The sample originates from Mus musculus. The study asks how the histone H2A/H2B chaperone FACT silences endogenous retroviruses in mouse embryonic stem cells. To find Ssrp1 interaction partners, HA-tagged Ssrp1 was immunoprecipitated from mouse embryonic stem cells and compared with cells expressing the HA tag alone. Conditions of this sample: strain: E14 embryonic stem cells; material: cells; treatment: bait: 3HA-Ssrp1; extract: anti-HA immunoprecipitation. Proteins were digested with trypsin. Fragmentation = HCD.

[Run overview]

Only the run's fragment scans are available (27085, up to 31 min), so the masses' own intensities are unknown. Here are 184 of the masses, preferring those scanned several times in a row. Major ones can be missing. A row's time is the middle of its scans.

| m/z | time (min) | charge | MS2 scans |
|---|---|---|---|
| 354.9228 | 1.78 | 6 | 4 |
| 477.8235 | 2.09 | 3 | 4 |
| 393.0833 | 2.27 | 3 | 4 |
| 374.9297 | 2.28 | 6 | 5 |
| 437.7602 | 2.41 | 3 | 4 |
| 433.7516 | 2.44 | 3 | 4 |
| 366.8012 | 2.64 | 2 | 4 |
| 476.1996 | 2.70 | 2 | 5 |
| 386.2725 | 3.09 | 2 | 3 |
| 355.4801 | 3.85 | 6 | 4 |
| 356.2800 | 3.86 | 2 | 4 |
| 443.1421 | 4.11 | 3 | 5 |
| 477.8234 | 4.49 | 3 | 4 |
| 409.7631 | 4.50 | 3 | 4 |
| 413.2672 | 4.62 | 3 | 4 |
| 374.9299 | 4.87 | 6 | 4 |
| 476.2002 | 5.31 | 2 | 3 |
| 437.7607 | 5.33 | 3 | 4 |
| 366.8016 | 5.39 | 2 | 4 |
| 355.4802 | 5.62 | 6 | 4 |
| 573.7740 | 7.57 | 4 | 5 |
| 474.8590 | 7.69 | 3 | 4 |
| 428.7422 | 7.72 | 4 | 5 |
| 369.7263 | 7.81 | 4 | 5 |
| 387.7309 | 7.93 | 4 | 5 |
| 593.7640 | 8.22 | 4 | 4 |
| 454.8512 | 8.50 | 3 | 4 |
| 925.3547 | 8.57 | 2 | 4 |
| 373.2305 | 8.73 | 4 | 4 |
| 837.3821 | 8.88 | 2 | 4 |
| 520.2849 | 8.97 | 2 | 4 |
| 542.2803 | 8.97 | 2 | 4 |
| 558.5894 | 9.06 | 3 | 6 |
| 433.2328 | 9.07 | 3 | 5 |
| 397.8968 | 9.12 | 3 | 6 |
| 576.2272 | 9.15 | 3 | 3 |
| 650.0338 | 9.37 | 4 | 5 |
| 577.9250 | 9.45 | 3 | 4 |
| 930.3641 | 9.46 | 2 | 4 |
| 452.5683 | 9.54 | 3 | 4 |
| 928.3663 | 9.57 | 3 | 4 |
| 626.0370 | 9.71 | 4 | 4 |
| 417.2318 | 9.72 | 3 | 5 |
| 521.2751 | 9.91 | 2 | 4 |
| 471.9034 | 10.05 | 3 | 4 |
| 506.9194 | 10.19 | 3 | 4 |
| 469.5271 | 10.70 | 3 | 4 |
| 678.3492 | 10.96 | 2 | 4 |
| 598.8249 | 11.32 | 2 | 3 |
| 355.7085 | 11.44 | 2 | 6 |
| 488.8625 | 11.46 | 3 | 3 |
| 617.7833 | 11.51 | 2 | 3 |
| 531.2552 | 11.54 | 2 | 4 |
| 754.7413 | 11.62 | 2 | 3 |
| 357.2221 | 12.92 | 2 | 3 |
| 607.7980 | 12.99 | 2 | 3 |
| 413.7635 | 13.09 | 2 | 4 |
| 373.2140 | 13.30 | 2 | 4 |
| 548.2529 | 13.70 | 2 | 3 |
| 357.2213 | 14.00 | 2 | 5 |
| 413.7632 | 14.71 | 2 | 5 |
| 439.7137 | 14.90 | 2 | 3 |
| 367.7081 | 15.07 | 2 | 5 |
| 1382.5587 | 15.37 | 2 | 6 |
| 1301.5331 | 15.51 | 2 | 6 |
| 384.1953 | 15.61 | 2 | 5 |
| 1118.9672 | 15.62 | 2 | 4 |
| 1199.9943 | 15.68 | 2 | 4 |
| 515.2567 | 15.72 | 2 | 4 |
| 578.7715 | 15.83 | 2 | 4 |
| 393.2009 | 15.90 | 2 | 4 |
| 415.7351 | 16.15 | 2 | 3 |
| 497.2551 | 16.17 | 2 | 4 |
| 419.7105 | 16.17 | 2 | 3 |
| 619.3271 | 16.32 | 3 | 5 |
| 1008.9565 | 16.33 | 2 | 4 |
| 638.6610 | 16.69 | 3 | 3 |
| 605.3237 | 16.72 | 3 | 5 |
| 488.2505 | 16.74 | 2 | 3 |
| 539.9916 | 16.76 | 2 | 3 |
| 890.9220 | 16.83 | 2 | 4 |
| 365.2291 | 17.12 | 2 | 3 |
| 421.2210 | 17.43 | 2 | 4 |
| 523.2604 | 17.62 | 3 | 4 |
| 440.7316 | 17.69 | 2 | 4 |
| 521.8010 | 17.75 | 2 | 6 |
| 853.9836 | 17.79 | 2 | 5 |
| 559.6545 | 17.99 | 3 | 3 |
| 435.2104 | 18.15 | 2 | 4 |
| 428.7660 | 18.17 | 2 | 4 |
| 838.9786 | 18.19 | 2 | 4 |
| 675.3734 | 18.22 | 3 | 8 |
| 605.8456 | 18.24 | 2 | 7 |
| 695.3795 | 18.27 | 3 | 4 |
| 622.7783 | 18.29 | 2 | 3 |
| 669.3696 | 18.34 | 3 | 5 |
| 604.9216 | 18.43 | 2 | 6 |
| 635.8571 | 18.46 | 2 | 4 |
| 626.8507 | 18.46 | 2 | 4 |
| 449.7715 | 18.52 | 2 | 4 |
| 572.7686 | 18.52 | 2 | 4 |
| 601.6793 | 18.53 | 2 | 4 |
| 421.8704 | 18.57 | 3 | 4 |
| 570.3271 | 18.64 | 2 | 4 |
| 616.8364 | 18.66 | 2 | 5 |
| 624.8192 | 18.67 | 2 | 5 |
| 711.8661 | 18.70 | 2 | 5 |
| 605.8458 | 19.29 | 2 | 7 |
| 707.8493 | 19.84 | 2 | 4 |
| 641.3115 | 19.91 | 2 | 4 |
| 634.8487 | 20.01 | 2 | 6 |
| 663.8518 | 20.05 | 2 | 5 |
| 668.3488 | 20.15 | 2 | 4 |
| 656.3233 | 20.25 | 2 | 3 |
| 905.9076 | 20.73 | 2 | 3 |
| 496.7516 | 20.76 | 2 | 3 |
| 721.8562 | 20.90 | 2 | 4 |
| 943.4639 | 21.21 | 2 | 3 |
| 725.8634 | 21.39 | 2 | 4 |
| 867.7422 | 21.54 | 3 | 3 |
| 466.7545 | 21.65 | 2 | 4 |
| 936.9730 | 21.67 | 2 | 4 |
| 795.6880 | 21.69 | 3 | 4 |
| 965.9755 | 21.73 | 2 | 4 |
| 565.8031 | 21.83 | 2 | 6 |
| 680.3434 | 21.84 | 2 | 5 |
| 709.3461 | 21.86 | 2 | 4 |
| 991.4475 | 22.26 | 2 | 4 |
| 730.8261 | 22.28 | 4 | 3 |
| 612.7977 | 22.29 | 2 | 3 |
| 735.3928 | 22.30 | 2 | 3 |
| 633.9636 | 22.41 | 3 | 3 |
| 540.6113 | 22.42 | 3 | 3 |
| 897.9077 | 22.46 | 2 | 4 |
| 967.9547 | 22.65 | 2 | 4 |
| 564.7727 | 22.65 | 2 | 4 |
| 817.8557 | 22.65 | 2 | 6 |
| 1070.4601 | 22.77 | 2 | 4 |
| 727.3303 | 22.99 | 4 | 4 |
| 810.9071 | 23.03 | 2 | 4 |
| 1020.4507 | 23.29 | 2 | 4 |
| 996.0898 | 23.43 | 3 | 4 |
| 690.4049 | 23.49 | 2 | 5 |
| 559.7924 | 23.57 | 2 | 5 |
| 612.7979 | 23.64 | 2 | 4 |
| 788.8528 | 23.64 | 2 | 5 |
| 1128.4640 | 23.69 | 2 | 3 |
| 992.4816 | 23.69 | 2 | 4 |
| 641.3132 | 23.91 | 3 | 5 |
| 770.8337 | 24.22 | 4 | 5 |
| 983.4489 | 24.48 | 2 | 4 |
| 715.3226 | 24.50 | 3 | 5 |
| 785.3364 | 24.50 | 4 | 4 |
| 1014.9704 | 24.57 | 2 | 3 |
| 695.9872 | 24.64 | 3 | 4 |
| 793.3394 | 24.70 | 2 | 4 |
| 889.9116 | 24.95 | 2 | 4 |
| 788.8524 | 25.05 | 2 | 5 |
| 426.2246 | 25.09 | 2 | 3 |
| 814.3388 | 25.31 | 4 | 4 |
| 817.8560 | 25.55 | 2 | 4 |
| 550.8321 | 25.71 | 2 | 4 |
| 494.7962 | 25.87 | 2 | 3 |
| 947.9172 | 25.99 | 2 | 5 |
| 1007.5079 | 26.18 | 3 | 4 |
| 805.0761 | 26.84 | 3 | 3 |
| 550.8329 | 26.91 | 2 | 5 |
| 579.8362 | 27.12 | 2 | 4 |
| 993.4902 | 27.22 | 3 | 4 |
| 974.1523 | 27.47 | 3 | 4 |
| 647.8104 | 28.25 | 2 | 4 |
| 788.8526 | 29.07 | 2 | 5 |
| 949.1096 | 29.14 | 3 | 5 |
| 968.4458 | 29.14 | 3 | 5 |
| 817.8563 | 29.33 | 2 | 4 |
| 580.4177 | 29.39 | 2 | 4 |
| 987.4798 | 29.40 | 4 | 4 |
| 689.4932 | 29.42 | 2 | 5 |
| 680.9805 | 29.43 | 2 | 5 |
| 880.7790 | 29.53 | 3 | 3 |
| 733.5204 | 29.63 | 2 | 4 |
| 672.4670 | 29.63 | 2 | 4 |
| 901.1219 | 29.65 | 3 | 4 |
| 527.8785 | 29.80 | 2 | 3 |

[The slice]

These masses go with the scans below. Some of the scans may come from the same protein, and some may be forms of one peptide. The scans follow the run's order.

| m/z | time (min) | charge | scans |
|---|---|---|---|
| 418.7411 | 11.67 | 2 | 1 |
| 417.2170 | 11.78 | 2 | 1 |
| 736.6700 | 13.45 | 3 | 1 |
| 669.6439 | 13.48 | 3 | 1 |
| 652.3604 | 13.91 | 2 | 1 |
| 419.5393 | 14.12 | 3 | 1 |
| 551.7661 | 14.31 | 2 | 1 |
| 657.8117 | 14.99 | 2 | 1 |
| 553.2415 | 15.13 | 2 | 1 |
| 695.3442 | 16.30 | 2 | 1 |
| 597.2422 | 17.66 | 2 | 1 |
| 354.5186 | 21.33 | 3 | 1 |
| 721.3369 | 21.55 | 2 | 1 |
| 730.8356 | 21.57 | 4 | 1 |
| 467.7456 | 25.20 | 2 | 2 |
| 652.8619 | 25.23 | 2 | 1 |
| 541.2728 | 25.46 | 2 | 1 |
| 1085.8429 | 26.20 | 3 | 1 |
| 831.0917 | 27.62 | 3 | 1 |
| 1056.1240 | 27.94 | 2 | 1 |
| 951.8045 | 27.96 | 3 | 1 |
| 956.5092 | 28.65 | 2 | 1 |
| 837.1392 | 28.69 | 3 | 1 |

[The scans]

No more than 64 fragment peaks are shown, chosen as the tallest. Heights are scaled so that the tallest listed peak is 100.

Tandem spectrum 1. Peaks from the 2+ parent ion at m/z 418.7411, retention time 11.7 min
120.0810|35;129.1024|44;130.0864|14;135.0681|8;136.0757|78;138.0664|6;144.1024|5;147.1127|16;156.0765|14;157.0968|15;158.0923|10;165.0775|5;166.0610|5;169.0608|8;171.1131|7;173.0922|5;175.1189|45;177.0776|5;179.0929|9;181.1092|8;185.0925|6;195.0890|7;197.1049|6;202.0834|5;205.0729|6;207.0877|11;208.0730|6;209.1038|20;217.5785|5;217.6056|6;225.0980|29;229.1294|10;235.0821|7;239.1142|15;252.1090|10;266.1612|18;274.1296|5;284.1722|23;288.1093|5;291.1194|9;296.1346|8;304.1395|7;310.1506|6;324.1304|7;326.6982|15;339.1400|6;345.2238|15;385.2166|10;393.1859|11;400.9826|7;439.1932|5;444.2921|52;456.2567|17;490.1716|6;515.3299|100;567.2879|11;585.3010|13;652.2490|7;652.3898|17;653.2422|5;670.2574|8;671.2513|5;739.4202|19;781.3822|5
Likeliest peptide: HSLGPGLR
Conf.: medium, 75%
Next best: other - very low, 25%
Explained peaks: 158.0923 y1-NH3 | 175.1189 y1 | 197.1049 a2 | 207.0877 b2-H2O | 225.0980 b2 | 345.2238 y3

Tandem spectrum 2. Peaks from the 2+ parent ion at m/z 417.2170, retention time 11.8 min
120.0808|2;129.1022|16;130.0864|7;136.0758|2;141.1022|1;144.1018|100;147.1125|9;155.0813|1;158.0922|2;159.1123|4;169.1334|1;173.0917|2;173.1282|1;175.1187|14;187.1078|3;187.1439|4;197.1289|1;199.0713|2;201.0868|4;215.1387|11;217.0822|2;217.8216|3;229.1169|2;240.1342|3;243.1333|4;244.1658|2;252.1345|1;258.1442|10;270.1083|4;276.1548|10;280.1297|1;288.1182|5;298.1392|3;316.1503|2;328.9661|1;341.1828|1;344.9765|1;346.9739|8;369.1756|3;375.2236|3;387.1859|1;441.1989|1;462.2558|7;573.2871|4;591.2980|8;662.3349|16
Likeliest peptide: unknown

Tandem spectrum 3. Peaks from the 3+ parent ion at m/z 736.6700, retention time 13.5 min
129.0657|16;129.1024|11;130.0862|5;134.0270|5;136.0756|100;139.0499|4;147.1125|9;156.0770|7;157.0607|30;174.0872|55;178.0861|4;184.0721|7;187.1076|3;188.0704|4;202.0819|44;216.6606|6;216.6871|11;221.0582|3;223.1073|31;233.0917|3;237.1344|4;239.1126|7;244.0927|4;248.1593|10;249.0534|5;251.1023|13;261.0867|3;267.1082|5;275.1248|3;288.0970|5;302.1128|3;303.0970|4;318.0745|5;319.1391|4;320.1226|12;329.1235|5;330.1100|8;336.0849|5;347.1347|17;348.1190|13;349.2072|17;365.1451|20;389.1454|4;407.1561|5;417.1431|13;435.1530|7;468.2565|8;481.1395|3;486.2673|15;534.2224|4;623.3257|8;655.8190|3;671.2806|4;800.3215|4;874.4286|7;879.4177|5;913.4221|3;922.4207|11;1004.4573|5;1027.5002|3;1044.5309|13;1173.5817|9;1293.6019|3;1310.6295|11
Likeliest peptide: NSYSC[+58.0055]SVVHEGLHNHHTTK
Conf.: fairly high, 90%
Explained peaks: 129.1024 y1-H2O | 130.0862 y1-NH3 | 136.0756 imm Y | 147.1125 y1 | 174.0872 a2 | 184.0721 b2-H2O | 187.1076 internal-SV | 202.0819 b2 | 221.0582 internal-SC[+58.0055]-CO | 223.1073 internal-SY-CO | 233.0917 internal-SY-H2O | 237.1344 internal-VH | 239.1126 internal-HT | 248.1593 y2 | 249.0534 internal-SC[+58.0055] | 251.1023 internal-SY | 267.1082 internal-HE | 275.1248 internal-HH | 318.0745 internal-SC[+58.0055]S-H2O | 336.0849 internal-SC[+58.0055]S | 347.1347 b3-H2O | 348.1190 b3-NH3 | 349.2072 y3 | 365.1451 b3 | 435.1530 b4-NH3 | 468.2565 y4-H2O | 486.2673 y4 | 623.3257 y5 | 655.8190 y11^2 | 874.4286 y7 | 913.4221 y16-H2O^2 | 922.4207 y16^2 | 1027.5002 y9-NH3 | 1044.5309 y9 | 1173.5817 y10 | 1293.6019 y11-NH3 | 1310.6295 y11

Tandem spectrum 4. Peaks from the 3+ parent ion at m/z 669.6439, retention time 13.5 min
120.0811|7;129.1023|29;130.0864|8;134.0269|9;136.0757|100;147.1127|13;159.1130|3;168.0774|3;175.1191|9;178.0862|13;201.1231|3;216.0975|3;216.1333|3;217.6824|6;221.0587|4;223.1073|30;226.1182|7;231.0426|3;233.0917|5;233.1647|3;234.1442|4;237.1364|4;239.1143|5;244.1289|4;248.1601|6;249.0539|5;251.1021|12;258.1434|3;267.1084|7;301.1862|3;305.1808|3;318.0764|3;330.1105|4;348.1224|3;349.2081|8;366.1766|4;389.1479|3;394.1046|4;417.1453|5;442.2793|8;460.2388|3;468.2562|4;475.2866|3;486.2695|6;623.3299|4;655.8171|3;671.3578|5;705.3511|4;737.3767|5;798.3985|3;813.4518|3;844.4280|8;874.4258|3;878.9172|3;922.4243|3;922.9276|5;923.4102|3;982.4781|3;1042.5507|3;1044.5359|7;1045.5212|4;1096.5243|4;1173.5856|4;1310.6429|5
Compared with scan 3, the neutral mass is about 201.08 Da lighter. The peaks in common include that scan's y4, y5, y7, y9, y10, y11, y11^2 and y16^2.
Likeliest peptide: YSC[+58.0055]SVVHEGLHNHHTTK
Conf.: fairly high, 90%
Explained peaks: 129.1023 y1-H2O | 130.0864 y1-NH3 | 136.0757 imm Y | 147.1127 y1 | 221.0587 internal-SC[+58.0055]-CO | 223.1073 a2 | 231.0426 internal-SC[+58.0055]-H2O | 233.0917 b2-H2O | 237.1364 internal-VH | 239.1143 internal-HT | 248.1601 y2 | 249.0539 internal-SC[+58.0055] | 251.1021 b2 | 267.1084 internal-HE | 330.1105 internal-C[+58.0055]SV-H2O | 348.1224 internal-C[+58.0055]SV | 349.2081 y3 | 366.1766 internal-VHE | 394.1046 b3-H2O | 468.2562 y4-H2O | 486.2695 y4 | 623.3299 y5 | 655.8171 y11^2 | 705.3511 y12^2 | 737.3767 y6 | 798.3985 y14^2 | 874.4258 y7 | 878.9172 y15^2 | 922.4243 y16^2 | 922.9276 y16^2 iso1 | 1044.5359 y9 | 1173.5856 y10 | 1310.6429 y11

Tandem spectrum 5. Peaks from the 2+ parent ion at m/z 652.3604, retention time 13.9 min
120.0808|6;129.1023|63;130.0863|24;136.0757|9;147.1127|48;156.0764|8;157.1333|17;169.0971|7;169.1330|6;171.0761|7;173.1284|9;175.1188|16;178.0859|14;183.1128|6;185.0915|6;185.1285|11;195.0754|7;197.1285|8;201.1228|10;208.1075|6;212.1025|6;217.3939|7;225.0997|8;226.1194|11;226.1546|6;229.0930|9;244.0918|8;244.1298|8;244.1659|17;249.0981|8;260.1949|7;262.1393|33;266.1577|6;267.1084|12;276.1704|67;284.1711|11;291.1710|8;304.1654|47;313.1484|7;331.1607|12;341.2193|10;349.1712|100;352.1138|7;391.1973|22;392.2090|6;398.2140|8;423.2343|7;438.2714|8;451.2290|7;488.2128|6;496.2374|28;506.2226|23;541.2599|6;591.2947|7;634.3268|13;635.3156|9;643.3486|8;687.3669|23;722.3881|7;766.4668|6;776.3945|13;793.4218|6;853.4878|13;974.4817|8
Likeliest peptide: ALEHSALAINHK
Conf.: high, 99%
Explained peaks: 129.1023 y1-H2O | 130.0863 y1-NH3 | 147.1127 y1 | 157.1333 a2 | 185.1285 b2 | 284.1711 y2 | 398.2140 y3 | 423.2343 a4 | 451.2290 b4 | 591.2947 b6-H2O | 643.3486 prec-H2O^2 | 722.3881 b7 | 793.4218 b8 | 853.4878 y8

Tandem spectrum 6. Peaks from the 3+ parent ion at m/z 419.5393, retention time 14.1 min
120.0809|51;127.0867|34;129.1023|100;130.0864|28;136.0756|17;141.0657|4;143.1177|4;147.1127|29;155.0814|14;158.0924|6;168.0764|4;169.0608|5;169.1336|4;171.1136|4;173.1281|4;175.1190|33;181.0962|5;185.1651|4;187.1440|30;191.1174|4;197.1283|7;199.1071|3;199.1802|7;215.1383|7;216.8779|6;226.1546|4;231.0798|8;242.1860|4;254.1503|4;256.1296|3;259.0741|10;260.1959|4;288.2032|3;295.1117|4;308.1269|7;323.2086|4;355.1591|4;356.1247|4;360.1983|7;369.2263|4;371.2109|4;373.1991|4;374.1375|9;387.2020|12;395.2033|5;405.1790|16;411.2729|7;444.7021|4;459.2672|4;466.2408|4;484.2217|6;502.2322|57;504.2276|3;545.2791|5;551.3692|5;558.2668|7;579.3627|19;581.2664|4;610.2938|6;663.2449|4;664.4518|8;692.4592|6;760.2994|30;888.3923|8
Likeliest peptide: GPTIKPC[+58.0055]PPC[+58.0055]K
Conf.: fairly high, 90%
Explained peaks: 127.0867 a2 | 129.1023 y1-H2O | 130.0864 y1-NH3 | 147.1127 y1 | 155.0814 b2 | 256.1296 b3 | 308.1269 y2 | 356.1247 internal-PC[+58.0055]P | 405.1790 y3 | 444.7021 y7^2 | 466.2408 b9-H2O^2 | 484.2217 y4-H2O | 502.2322 y4 | 663.2449 y5 | 760.2994 y6 | 888.3923 y7

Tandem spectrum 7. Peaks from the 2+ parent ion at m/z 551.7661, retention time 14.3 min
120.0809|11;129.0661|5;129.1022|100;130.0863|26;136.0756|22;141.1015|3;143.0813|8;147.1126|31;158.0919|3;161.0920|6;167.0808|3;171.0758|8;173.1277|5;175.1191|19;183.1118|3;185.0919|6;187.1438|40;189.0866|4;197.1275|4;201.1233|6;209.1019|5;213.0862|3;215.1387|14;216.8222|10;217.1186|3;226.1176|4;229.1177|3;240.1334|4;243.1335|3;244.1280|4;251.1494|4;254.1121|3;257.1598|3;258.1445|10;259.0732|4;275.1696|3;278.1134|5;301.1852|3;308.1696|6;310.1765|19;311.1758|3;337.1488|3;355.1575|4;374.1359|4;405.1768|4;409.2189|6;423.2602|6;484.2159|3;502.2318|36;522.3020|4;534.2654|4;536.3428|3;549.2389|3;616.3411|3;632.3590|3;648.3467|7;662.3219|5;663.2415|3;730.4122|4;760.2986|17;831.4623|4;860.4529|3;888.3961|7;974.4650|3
Relative to scan 6, this peptide measures about 154.08 Da lighter. The peaks in common include scan 6's y1, y3, y4, y5, y6 and y7.
Likeliest peptide: TIKPC[+58.0055]PPC[+58.0055]K
Conf.: fairly high, 85%
Next best: other - very low, 15%
Explained peaks: 129.1022 y1-H2O | 130.0863 y1-NH3 | 147.1126 y1 | 187.1438 a2 | 197.1275 b2-H2O | 215.1387 b2 | 405.1768 y3 | 423.2602 b4-NH3 | 502.2318 y4 | 663.2415 y5 | 760.2986 y6 | 888.3961 y7

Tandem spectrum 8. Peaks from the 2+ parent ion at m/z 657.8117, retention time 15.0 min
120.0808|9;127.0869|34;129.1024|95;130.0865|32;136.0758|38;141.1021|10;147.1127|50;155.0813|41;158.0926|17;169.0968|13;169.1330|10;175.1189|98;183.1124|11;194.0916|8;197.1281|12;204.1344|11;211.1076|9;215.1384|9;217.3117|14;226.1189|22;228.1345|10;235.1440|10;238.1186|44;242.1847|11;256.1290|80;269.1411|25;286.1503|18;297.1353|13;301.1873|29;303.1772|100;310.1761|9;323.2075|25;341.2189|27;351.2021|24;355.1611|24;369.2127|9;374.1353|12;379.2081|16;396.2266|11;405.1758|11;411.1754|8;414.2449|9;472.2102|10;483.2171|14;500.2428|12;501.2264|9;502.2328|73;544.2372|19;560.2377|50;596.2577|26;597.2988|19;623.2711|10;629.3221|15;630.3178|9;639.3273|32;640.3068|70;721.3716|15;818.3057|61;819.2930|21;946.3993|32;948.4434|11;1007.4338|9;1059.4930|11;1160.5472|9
Likeliest peptide: unidentified

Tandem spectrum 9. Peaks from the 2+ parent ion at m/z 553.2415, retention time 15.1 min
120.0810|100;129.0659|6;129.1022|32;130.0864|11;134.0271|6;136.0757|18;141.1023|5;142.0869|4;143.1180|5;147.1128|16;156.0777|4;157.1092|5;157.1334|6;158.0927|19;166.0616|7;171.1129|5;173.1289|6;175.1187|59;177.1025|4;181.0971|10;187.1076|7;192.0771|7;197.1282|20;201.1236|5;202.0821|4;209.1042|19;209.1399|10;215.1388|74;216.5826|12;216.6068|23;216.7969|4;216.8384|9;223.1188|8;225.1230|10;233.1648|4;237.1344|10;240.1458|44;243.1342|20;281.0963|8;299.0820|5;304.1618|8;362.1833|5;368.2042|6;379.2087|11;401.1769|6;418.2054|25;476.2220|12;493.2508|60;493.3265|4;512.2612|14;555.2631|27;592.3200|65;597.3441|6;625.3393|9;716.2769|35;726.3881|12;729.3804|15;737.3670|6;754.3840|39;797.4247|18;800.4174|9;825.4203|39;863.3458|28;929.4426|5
Likeliest peptide: ELFC[+58.0055]HNER
Conf.: fairly high, 90%
Explained peaks: 120.0810 imm F | 157.1092 y1-H2O | 158.0927 y1-NH3 | 175.1187 y1 | 215.1388 a2 | 225.1230 b2-H2O | 243.1342 b2 | 304.1618 y2 | 401.1769 y3-NH3 | 418.2054 y3 | 555.2631 y4 | 716.2769 y5 | 863.3458 y6

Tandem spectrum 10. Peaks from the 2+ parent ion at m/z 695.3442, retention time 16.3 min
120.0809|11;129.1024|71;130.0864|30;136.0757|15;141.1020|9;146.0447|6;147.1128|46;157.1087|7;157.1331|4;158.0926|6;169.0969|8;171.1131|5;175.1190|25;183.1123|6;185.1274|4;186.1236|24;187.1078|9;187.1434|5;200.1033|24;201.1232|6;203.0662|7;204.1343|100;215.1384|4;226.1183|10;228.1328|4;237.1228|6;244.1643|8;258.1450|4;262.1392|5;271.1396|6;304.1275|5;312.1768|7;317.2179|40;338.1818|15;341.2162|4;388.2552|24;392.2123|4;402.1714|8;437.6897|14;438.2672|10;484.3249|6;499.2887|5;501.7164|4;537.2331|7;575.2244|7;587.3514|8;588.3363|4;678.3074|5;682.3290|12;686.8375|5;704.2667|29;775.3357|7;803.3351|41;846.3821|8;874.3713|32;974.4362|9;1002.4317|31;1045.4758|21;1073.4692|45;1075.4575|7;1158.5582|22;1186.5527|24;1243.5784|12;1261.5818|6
Likeliest peptide: RQC[+58.0055]EEVAQALGK
Conf.: fairly high, 90%
Explained peaks: 129.1024 y1-H2O | 130.0864 y1-NH3 | 147.1128 y1 | 157.1331 internal-AL-CO | 171.1131 internal-VA | 185.1274 internal-AL | 186.1236 y2-H2O | 187.1078 y2-NH3 | 200.1033 internal-AQ | 204.1343 y2 | 271.1396 internal-AQA | 317.2179 y3 | 388.2552 y4 | 402.1714 b6^2 | 437.6897 b7^2 | 499.2887 y5-NH3 | 501.7164 b8^2 | 537.2331 b9^2 | 575.2244 b4 | 587.3514 y6 | 704.2667 b5 | 775.3357 a6 | 803.3351 b6 | 846.3821 a7 | 874.3713 b7 | 974.4362 a8 | 1002.4317 b8 | 1045.4758 a9 | 1073.4692 b9 | 1158.5582 a10 | 1186.5527 b10 | 1243.5784 b11

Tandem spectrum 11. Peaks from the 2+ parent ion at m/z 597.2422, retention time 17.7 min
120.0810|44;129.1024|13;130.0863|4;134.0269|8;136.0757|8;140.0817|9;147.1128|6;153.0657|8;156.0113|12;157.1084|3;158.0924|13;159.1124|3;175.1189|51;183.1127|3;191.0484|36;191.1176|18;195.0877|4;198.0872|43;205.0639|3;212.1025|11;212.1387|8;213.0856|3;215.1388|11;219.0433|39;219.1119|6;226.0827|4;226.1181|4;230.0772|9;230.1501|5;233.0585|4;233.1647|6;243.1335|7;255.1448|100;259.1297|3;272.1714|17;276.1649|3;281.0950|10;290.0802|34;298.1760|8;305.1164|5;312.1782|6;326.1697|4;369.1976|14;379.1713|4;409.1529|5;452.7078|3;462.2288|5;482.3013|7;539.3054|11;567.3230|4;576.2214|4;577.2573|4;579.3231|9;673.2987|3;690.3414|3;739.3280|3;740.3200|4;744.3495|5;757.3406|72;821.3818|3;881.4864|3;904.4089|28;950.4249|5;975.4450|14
Likeliest peptide: GC[+58.0055]AFC[+58.0055]GGLGHR
Conf.: fairly high, 90%
Explained peaks: 120.0810 imm F | 157.1084 y1-H2O | 158.0924 y1-NH3 | 175.1189 y1 | 191.0484 a2 | 191.1176 internal-AF-CO | 195.0877 internal-GH | 205.0639 internal-C[+58.0055]A-CO | 219.0433 b2 | 219.1119 internal-AF | 233.0585 internal-C[+58.0055]A | 290.0802 b3 | 312.1782 y2 | 369.1976 y3 | 379.1713 y7^2 | 452.7078 y8^2 | 539.3054 y5 | 740.3200 y7-NH3 | 757.3406 y7 | 904.4089 y8 | 975.4450 y9

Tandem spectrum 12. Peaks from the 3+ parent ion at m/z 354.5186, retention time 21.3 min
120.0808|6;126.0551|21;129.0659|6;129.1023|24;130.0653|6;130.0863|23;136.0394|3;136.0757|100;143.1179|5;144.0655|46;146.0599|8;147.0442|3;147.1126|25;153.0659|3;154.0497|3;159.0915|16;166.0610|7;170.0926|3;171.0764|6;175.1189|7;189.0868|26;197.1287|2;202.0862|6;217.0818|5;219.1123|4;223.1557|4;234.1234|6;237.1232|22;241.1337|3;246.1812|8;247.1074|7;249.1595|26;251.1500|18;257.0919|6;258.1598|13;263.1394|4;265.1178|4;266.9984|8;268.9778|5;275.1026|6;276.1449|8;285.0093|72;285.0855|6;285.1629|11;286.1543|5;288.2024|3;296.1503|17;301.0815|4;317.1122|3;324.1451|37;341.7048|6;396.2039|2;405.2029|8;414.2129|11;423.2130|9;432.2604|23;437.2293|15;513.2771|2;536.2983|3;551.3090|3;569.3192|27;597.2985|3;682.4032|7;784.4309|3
Likeliest peptide: DTYIHWVK
Conf.: high, 99%
Explained peaks: 129.1023 y1-H2O | 130.0863 y1-NH3 | 136.0757 imm Y | 147.1126 y1 | 159.0915 imm W | 189.0868 a2 | 217.0818 b2 | 246.1812 y2 | 285.1629 y4^2 | 341.7048 y5^2 | 414.2129 internal-YIH | 423.2130 internal-HWV | 432.2604 y3 | 437.2293 internal-IHW | 536.2983 internal-IHWV | 551.3090 y4-H2O | 569.3192 y4 | 682.4032 y5

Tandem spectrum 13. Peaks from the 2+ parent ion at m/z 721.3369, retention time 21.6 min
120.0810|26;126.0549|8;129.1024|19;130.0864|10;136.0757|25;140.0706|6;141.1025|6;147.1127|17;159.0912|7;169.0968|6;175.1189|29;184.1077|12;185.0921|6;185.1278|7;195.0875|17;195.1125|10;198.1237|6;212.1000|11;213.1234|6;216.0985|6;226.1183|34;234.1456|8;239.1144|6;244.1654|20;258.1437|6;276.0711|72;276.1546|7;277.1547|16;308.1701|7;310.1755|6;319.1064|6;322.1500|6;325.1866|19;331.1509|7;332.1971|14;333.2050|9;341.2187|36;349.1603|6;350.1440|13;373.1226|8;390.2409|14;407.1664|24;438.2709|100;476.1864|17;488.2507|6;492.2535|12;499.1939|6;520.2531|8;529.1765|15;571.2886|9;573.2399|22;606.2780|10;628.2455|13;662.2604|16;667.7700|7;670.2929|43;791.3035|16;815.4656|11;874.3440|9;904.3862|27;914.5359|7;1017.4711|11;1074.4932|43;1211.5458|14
Likeliest peptide: QTHGILEYYC[+58.0055]R picked at isotope +1
Conf.: fairly high, 90%
Explained peaks: 136.0757 imm Y | 175.1189 y1 | 212.1000 b2-H2O | 308.1701 internal-HGI | 319.1064 y2-NH3 | 349.1603 b3-H2O | 350.1440 b3-NH3 | 407.1664 b4-NH3 | 499.1939 y3 | 520.2531 b5-NH3 | 606.2780 y9^2 | 662.2604 y4 | 791.3035 y5 | 904.3862 y6 | 1017.4711 y7 | 1074.4932 y8 | 1211.5458 y9

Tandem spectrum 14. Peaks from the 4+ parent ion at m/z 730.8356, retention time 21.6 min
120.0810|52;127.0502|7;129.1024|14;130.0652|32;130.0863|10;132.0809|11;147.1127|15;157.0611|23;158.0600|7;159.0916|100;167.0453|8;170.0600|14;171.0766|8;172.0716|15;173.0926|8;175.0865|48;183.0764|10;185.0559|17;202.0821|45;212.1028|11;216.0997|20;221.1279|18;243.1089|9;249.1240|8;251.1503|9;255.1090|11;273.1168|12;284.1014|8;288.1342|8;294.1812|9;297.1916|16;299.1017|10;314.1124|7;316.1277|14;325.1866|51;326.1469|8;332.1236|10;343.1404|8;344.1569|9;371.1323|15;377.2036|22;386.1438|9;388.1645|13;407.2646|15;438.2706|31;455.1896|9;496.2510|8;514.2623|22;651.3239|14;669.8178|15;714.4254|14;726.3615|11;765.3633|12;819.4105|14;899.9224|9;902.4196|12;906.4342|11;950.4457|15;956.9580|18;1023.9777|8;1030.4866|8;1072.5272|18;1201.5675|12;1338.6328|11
Likeliest peptide: NWVERNSYSC[+58.0055]SVVHEGLHNHHTT[+27.9949]K
Conf.: very low, 20%
Next best: NWVERNSYSC[+58.0055]SVVHEGLHNHHT[+27.9949]TK - very low, 20%; other - low, 60%
Localization is not certain.
Explained peaks (top candidate): 129.1024 y1-H2O | 130.0863 y1-NH3 | 147.1127 y1 | 159.0916 imm W | 249.1240 y4-NH3^2 | 284.1014 b2-NH3 | 377.2036 y3 | 496.2510 y4-H2O | 514.2623 y4 | 651.3239 y5 | 669.8178 y11^2 | 765.3633 y6 | 902.4196 y7 | 1072.5272 y9 | 1201.5675 y10 | 1338.6328 y11

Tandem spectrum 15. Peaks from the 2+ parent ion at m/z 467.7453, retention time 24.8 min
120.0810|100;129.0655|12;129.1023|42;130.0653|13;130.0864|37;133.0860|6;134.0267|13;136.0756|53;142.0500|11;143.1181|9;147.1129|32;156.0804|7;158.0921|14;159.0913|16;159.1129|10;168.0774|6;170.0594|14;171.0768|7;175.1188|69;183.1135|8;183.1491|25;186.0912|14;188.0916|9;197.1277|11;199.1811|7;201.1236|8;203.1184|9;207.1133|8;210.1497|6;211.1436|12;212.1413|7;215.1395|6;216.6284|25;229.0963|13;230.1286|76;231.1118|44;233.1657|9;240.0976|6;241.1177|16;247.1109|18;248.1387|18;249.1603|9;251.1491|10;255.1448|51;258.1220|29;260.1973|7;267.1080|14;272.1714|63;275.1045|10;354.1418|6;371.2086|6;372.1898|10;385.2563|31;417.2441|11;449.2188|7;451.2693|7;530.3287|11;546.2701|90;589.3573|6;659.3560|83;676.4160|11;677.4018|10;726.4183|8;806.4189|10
Likeliest peptide: QFLC[+58.0055]IPR
Conf.: fairly high, 90%
Explained peaks: 120.0810 imm F | 158.0921 y1-NH3 | 175.1188 y1 | 183.1491 internal-IP-CO | 211.1436 internal-IP | 247.1109 internal-LC[+58.0055]-CO | 248.1387 a2 | 255.1448 y2-NH3 | 258.1220 b2-H2O | 272.1714 y2 | 275.1045 internal-LC[+58.0055] | 371.2086 b3-H2O | 372.1898 b3-NH3 | 385.2563 y3 | 546.2701 y4 | 659.3560 y5 | 806.4189 y6

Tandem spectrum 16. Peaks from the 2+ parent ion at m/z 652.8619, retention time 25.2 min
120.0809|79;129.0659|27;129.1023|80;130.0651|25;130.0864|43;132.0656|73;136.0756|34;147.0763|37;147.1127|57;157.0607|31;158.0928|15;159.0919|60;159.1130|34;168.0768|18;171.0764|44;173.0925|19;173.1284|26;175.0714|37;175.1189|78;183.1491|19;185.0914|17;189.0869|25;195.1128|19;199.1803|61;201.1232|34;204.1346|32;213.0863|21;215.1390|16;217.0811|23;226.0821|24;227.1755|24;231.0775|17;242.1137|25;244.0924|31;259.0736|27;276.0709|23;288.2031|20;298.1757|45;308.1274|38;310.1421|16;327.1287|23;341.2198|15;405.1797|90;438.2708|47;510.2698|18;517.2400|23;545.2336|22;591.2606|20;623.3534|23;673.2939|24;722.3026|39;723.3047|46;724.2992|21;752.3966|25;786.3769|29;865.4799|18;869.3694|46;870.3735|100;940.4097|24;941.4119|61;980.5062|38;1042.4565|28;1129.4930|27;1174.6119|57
Likeliest peptide: LLETC[+58.0055]SIALVGK
Conf.: fairly high, 90%
Explained peaks: 129.1023 y1-H2O | 130.0864 y1-NH3 | 147.1127 y1 | 199.1803 a2 | 204.1346 y2 | 227.1755 b2 | 1174.6119 y11-NH3

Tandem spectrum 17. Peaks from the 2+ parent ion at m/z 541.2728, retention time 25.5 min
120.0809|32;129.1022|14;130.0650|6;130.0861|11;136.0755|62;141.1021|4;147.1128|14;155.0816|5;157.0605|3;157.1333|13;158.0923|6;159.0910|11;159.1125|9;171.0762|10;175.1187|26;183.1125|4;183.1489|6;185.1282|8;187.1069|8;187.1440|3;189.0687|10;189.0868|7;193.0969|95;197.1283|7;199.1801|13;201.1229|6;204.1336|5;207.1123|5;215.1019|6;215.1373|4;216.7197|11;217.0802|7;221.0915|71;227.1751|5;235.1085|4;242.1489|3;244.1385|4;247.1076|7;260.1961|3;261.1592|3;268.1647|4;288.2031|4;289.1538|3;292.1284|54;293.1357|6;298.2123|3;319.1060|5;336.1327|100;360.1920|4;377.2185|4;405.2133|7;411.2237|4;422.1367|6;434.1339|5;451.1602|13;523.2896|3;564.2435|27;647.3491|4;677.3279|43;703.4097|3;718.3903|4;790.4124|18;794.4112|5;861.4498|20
Likeliest peptide: GYALLIDC[+58.0055]R
Conf.: fairly high, 90%
Explained peaks: 136.0755 imm Y | 157.1333 internal-AL-CO | 158.0923 y1-NH3 | 175.1187 y1 | 185.1282 internal-AL | 193.0969 a2 | 199.1801 internal-LL-CO | 207.1123 internal-YA-CO | 221.0915 b2 | 227.1751 internal-LL | 235.1085 internal-YA | 292.1284 b3 | 298.2123 internal-ALL | 319.1060 y2-NH3 | 336.1327 y2 | 377.2185 a4 | 405.2133 b4 | 434.1339 y3-NH3 | 451.1602 y3 | 564.2435 y4 | 677.3279 y5 | 790.4124 y6 | 861.4498 y7

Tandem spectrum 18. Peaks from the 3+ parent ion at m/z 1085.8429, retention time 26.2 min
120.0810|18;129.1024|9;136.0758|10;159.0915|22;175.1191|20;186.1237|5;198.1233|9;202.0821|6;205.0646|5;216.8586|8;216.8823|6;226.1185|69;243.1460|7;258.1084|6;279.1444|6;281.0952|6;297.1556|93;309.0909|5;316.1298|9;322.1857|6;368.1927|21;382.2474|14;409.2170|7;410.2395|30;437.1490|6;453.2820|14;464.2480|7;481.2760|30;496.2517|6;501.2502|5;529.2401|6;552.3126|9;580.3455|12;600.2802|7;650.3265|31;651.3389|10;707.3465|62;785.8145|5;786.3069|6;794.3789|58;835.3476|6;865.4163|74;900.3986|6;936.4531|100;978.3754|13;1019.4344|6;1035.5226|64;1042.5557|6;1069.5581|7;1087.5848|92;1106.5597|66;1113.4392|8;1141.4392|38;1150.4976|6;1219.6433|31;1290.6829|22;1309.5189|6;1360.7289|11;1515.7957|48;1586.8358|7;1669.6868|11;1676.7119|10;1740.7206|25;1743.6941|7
Likeliest peptide: FC[+58.0055]QEFQHYPAM[+15.9949]GGVAPQALAVAASGPGSSFR
Conf.: fairly high, 90%
Explained peaks: 120.0810 imm F | 136.0758 imm Y | 175.1191 y1 | 198.1233 internal-PQ-CO | 205.0646 internal-M[+15.9949]G | 226.1185 internal-PQ | 258.1084 internal-QE | 281.0952 a2 | 297.1556 internal-APQ | 309.0909 b2 | 322.1857 y2 | 368.1927 internal-APQA | 409.2170 y3 | 410.2395 internal-PQAL | 437.1490 b3 | 481.2760 internal-PQALA | 496.2517 y4 | 580.3455 internal-PQALAV | 650.3265 y6 | 707.3465 y7 | 785.8145 b13^2 | 794.3789 y8 | 835.3476 b14^2 | 865.4163 y9 | 936.4531 y10 | 978.3754 b7 | 1035.5226 y11 | 1106.5597 y12 | 1113.4392 a8 | 1141.4392 b8 | 1219.6433 y13 | 1290.6829 y14 | 1309.5189 b10 | 1515.7957 y16 | 1586.8358 y17 | 1669.6868 b14 | 1676.7119 b15-CH4SO | 1740.7206 b15

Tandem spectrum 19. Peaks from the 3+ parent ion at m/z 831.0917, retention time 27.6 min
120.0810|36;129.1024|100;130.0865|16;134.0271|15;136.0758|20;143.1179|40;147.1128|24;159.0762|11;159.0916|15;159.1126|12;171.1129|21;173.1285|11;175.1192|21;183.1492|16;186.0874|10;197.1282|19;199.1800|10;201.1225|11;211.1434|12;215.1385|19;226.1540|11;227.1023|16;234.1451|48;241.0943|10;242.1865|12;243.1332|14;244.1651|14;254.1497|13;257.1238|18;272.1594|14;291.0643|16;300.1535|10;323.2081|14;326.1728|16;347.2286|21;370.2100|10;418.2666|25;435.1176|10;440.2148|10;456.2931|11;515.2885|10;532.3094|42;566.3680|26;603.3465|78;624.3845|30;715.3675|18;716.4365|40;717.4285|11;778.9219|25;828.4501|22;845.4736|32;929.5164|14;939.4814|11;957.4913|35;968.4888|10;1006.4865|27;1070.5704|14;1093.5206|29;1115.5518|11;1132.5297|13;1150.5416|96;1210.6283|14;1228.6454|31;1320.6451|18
Likeliest peptide: IKEEGTGIELTGIGSC[+58.0055]EIANALSK
Conf.: fairly high, 90%
Explained peaks: 129.1024 y1-H2O | 130.0865 y1-NH3 | 143.1179 internal-GI-CO | 147.1128 y1 | 159.0762 internal-GT | 171.1129 internal-GI | 186.0874 internal-AN | 197.1282 internal-LT-H2O | 201.1225 y4-NH3^2 | 215.1385 internal-LT | 234.1451 y2 | 242.1865 b2 | 243.1332 internal-IE | 254.1497 internal-TGI-H2O | 257.1238 internal-ANA | 272.1594 internal-TGI | 291.0643 internal-C[+58.0055]E | 300.1535 internal-GIE | 347.2286 y3 | 370.2100 internal-IANA | 418.2666 y4 | 435.1176 internal-GSC[+58.0055]E | 515.2885 y5-NH3 | 532.3094 y5 | 603.3465 y6 | 715.3675 b7 | 716.4365 y7 | 828.4501 b8 | 845.4736 y8 | 939.4814 b9-H2O | 957.4913 b9 | 1006.4865 y9 | 1070.5704 b10 | 1093.5206 y10 | 1132.5297 y11-H2O | 1150.5416 y11 | 1210.6283 b12-H2O | 1228.6454 b12 | 1320.6451 y13

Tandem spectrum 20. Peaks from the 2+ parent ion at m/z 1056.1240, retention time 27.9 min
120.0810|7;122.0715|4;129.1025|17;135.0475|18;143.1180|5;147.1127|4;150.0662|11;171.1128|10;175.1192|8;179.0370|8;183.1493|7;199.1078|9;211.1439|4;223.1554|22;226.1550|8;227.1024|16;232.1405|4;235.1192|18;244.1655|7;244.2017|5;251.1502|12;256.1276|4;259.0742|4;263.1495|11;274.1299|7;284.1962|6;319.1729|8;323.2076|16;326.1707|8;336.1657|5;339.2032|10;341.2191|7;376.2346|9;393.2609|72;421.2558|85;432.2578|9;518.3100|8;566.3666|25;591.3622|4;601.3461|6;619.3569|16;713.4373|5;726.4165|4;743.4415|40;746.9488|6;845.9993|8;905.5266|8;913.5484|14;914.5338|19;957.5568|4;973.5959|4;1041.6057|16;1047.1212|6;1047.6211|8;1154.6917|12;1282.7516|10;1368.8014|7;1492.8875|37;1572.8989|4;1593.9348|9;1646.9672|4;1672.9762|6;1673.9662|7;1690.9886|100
Likeliest peptide: GILHPTPIQIQGIPTILSGR
Conf.: high, 99%
Explained peaks: 143.1180 a2 | 171.1128 b2 | 175.1192 y1 | 183.1493 internal-PI-CO | 199.1078 internal-PT | 211.1439 internal-PI | 223.1554 internal-LH-CO | 232.1405 y2 | 235.1192 internal-HP | 251.1502 internal-LH | 284.1962 b3 | 319.1729 y3 | 336.1657 internal-HPT | 339.2032 internal-PIQ | 393.2609 a4 | 421.2558 b4 | 432.2578 y4 | 518.3100 b5 | 591.3622 a6 | 601.3461 b6-H2O | 619.3569 b6 | 726.4165 y7-NH3 | 743.4415 y7 | 746.9488 y14^2 | 845.9993 y16^2 | 905.5266 y17-H2O^2 | 913.5484 y9 | 914.5338 y17^2 | 957.5568 b9 | 1041.6057 y10 | 1047.1212 prec-H2O^2 | 1047.6211 prec-H2O^2 iso1 | 1154.6917 y11 | 1282.7516 y12 | 1368.8014 b13 | 1492.8875 y14 | 1593.9348 y15 | 1672.9762 y16-H2O | 1673.9662 y16-NH3 | 1690.9886 y16

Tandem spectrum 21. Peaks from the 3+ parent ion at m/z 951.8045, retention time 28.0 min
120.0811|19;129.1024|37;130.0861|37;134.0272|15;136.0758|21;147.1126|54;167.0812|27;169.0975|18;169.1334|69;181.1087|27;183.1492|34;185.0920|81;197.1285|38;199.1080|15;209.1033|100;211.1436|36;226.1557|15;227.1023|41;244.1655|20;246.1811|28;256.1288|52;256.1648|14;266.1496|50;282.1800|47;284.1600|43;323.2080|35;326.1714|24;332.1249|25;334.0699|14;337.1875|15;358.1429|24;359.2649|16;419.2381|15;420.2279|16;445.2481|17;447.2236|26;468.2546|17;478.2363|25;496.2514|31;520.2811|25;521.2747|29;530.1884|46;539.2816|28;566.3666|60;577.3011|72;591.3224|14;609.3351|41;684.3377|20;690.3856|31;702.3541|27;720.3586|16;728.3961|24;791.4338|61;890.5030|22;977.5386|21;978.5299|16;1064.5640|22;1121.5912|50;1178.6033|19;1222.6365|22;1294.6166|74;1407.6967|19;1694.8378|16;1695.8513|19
Likeliest peptide: TTAPSVYPLAPVC[+58.0055]GDTTGSSVTLGC[+58.0055]LVK
Conf.: fairly high, 90%
Explained peaks: 129.1024 y1-H2O | 130.0861 y1-NH3 | 136.0758 imm Y | 147.1126 y1 | 185.0920 b2-H2O | 246.1811 y2 | 256.1288 b3-H2O | 266.1496 internal-PSV-H2O | 282.1800 internal-PLA | 284.1600 internal-PSV | 332.1249 internal-LGC[+58.0055] | 334.0699 internal-C[+58.0055]GD | 337.1875 y6-NH3^2 | 358.1429 internal-PVC[+58.0055] | 359.2649 y3 | 445.2481 internal-YPLA | 447.2236 internal-PSVY | 520.2811 y4 | 530.1884 internal-PVC[+58.0055]GD | 539.2816 b6-H2O | 577.3011 y5 | 690.3856 y6 | 720.3586 b7 | 791.4338 y7 | 890.5030 y8 | 977.5386 y9 | 1064.5640 y10 | 1121.5912 y11 | 1222.6365 y12

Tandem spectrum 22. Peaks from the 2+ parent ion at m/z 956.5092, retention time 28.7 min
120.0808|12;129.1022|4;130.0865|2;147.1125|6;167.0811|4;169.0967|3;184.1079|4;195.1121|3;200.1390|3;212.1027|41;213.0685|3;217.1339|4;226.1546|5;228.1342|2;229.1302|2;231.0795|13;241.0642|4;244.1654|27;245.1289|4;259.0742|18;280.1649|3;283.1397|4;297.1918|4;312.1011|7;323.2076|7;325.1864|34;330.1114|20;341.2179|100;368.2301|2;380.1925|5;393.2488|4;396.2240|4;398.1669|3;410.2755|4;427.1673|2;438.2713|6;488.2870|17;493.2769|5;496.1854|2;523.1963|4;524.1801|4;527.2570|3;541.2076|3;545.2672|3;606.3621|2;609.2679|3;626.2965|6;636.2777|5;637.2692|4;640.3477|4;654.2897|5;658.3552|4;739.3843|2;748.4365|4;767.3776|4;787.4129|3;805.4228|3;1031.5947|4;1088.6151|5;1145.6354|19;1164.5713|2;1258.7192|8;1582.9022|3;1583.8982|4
Likeliest peptide: C[+58.0055]PAPNLLGGPSVFIFPPK
Conf.: fairly high, 90%
Explained peaks: 120.0808 imm F | 129.1022 y1-H2O | 130.0865 y1-NH3 | 147.1125 y1 | 169.0967 internal-PA | 184.1079 internal-PN-CO | 195.1121 internal-PP | 200.1390 internal-NL-CO | 212.1027 internal-PN | 217.1339 internal-FP-CO | 226.1546 y2-H2O | 228.1342 internal-NL | 231.0795 a2 | 241.0642 b2-H2O | 244.1654 y2 | 245.1289 internal-FP | 259.0742 b2 | 283.1397 internal-APN | 312.1011 b3-H2O | 323.2076 y3-H2O | 325.1864 internal-PNL | 330.1114 b3 | 341.2179 y3 | 380.1925 internal-PAPN | 396.2240 internal-APNL | 427.1673 b4 | 438.2713 internal-PNLL | 488.2870 y4 | 493.2769 internal-PAPNL | 523.1963 b5-H2O | 524.1801 b5-NH3 | 541.2076 b5 | 606.3621 internal-PAPNLL | 626.2965 a6 | 636.2777 b6-H2O | 637.2692 b6-NH3 | 654.2897 b6 | 739.3843 a7 | 748.4365 y6 | 767.3776 b7 | 1031.5947 y9 | 1088.6151 y10 | 1145.6354 y11 | 1164.5713 b12 | 1258.7192 y12 | 1582.9022 y15 | 1583.8982 y15 iso1

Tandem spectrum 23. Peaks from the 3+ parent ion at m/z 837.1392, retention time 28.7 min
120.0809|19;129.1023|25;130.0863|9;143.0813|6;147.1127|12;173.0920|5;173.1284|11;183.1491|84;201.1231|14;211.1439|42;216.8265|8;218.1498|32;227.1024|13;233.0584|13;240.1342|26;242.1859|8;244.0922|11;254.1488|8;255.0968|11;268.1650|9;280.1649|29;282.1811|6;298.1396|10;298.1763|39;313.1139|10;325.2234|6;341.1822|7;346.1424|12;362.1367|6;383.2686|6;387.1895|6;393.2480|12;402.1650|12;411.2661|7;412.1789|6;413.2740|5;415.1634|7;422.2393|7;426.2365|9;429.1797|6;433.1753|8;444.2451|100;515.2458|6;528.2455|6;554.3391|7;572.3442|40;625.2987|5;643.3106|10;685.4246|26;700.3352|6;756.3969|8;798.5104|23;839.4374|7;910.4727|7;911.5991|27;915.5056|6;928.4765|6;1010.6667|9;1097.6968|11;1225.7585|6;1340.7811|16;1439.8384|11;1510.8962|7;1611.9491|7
Likeliest peptide: AAPLSLC[+58.0055]ALTAVDQSVLLLKPEAK
Conf.: fairly high, 90%
Explained peaks: 129.1023 y1-H2O | 130.0863 y1-NH3 | 143.0813 b2 | 147.1127 y1 | 173.0920 internal-TA | 183.1491 internal-PL-CO | 201.1231 y2-NH3 | 211.1439 internal-PL | 218.1498 y2 | 227.1024 internal-PE | 233.0584 internal-C[+58.0055]A | 240.1342 b3 | 242.1859 internal-LK | 244.0922 internal-DQ | 280.1649 internal-PLS-H2O | 282.1811 internal-APL | 298.1396 internal-PEA | 298.1763 internal-PLS | 346.1424 internal-LC[+58.0055]A | 362.1367 internal-SLC[+58.0055] | 387.1895 internal-TAVD | 413.2740 internal-SVLL | 422.2393 b5-H2O | 426.2365 y4-H2O | 433.1753 internal-SLC[+58.0055]A | 444.2451 y4 | 554.3391 y5-H2O | 572.3442 y5 | 643.3106 internal-PLSLC[+58.0055]A | 685.4246 y6 | 798.5104 y7 | 911.5991 y8 | 1010.6667 y9 | 1097.6968 y10 | 1225.7585 y11 | 1340.7811 y12 | 1439.8384 y13 | 1510.8962 y14 | 1611.9491 y15

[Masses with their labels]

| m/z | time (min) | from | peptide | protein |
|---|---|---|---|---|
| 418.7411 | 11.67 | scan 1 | HSLGPGLR (uncertain) | Kdm2b, if the peptide is right |
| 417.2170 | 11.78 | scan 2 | unassigned | - |
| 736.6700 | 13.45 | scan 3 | NSYSC[+58.0055]SVVHEGLHNHHTTK | Ighg2a (or a close relative) |
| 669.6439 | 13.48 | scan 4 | YSC[+58.0055]SVVHEGLHNHHTTK | Ighg2a (or a close relative) |
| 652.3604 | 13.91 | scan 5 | ALEHSALAINHK | Ctps1 (or a close relative) |
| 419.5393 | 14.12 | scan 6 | GPTIKPC[+58.0055]PPC[+58.0055]K | Ighg2a (or a close relative) |
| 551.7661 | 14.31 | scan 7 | TIKPC[+58.0055]PPC[+58.0055]K | Ighg2a (or a close relative) |
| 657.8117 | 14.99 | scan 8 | unassigned | - |
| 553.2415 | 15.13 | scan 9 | ELFC[+58.0055]HNER | Pisd |
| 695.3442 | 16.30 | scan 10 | RQC[+58.0055]EEVAQALGK | Galk1 |
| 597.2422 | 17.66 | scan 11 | GC[+58.0055]AFC[+58.0055]GGLGHR | Ddx41 |
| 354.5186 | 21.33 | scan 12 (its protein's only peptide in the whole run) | DTYIHWVK | IgM heavy chain variable region (K7TQW9) (rests on one peptide) |
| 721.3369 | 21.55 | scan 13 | QTHGILEYYC[+58.0055]R picked at isotope +1 | Ddx41 |
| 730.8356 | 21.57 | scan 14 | NWVERNSYSC[+58.0055]SVVHEGLHNHHTT[+27.9949]K (only a guess) | Ighg2a (or a close relative), if the peptide is right |
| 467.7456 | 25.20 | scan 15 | QFLC[+58.0055]IPR | Lsg1 |
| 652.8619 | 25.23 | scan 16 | LLETC[+58.0055]SIALVGK | Ctps1 |
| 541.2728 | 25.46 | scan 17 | GYALLIDC[+58.0055]R | Galk1 |
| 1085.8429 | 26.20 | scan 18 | FC[+58.0055]QEFQHYPAM[+15.9949]GGVAPQALAVAASGPGSSFR | Pzp |
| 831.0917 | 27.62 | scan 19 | IKEEGTGIELTGIGSC[+58.0055]EIANALSK | Pzp |
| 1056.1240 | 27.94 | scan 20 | GILHPTPIQIQGIPTILSGR | Ddx41 |
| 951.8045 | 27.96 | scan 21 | TTAPSVYPLAPVC[+58.0055]GDTTGSSVTLGC[+58.0055]LVK | Ighg2a (or a close relative) |
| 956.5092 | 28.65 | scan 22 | C[+58.0055]PAPNLLGGPSVFIFPPK | Ighg2a (or a close relative) |
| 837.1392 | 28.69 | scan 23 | AAPLSLC[+58.0055]ALTAVDQSVLLLKPEAK | Pzp |

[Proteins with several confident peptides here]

- Scans 3, 4, 6, 7, 21 and 22: 6 peptides of Immunoglobulin heavy constant gamma 2A (Ighg2a, P01865). These scans cover residues 2-29, 100-128 and 303-321 of its 398 residues. Each could also come from a close relative. Scan 14 may belong here too.
- Scans 5 and 16: 2 peptides of CTP synthase 1 (Ctps1, P70698). These scans cover residues 295-306 and 320-331 of its 591 residues. 1 of the peptides could also come from a close relative.
- Scans 10 and 17: 2 peptides of Galactokinase (Galk1, Q9R0N0). These scans cover residues 196-204 and 241-252 of its 392 residues.
- Scans 11, 13 and 20: 3 peptides of Probable ATP-dependent RNA helicase DDX41 (Ddx41, Q91VN6). These scans cover residues 200-219, 272-282 and 581-591 of its 622 residues.
- Scans 18, 19 and 23: 3 peptides of Pregnancy zone protein (Pzp, Q61838). These scans cover residues 325-348, 588-611 and 688-718 of its 1495 residues.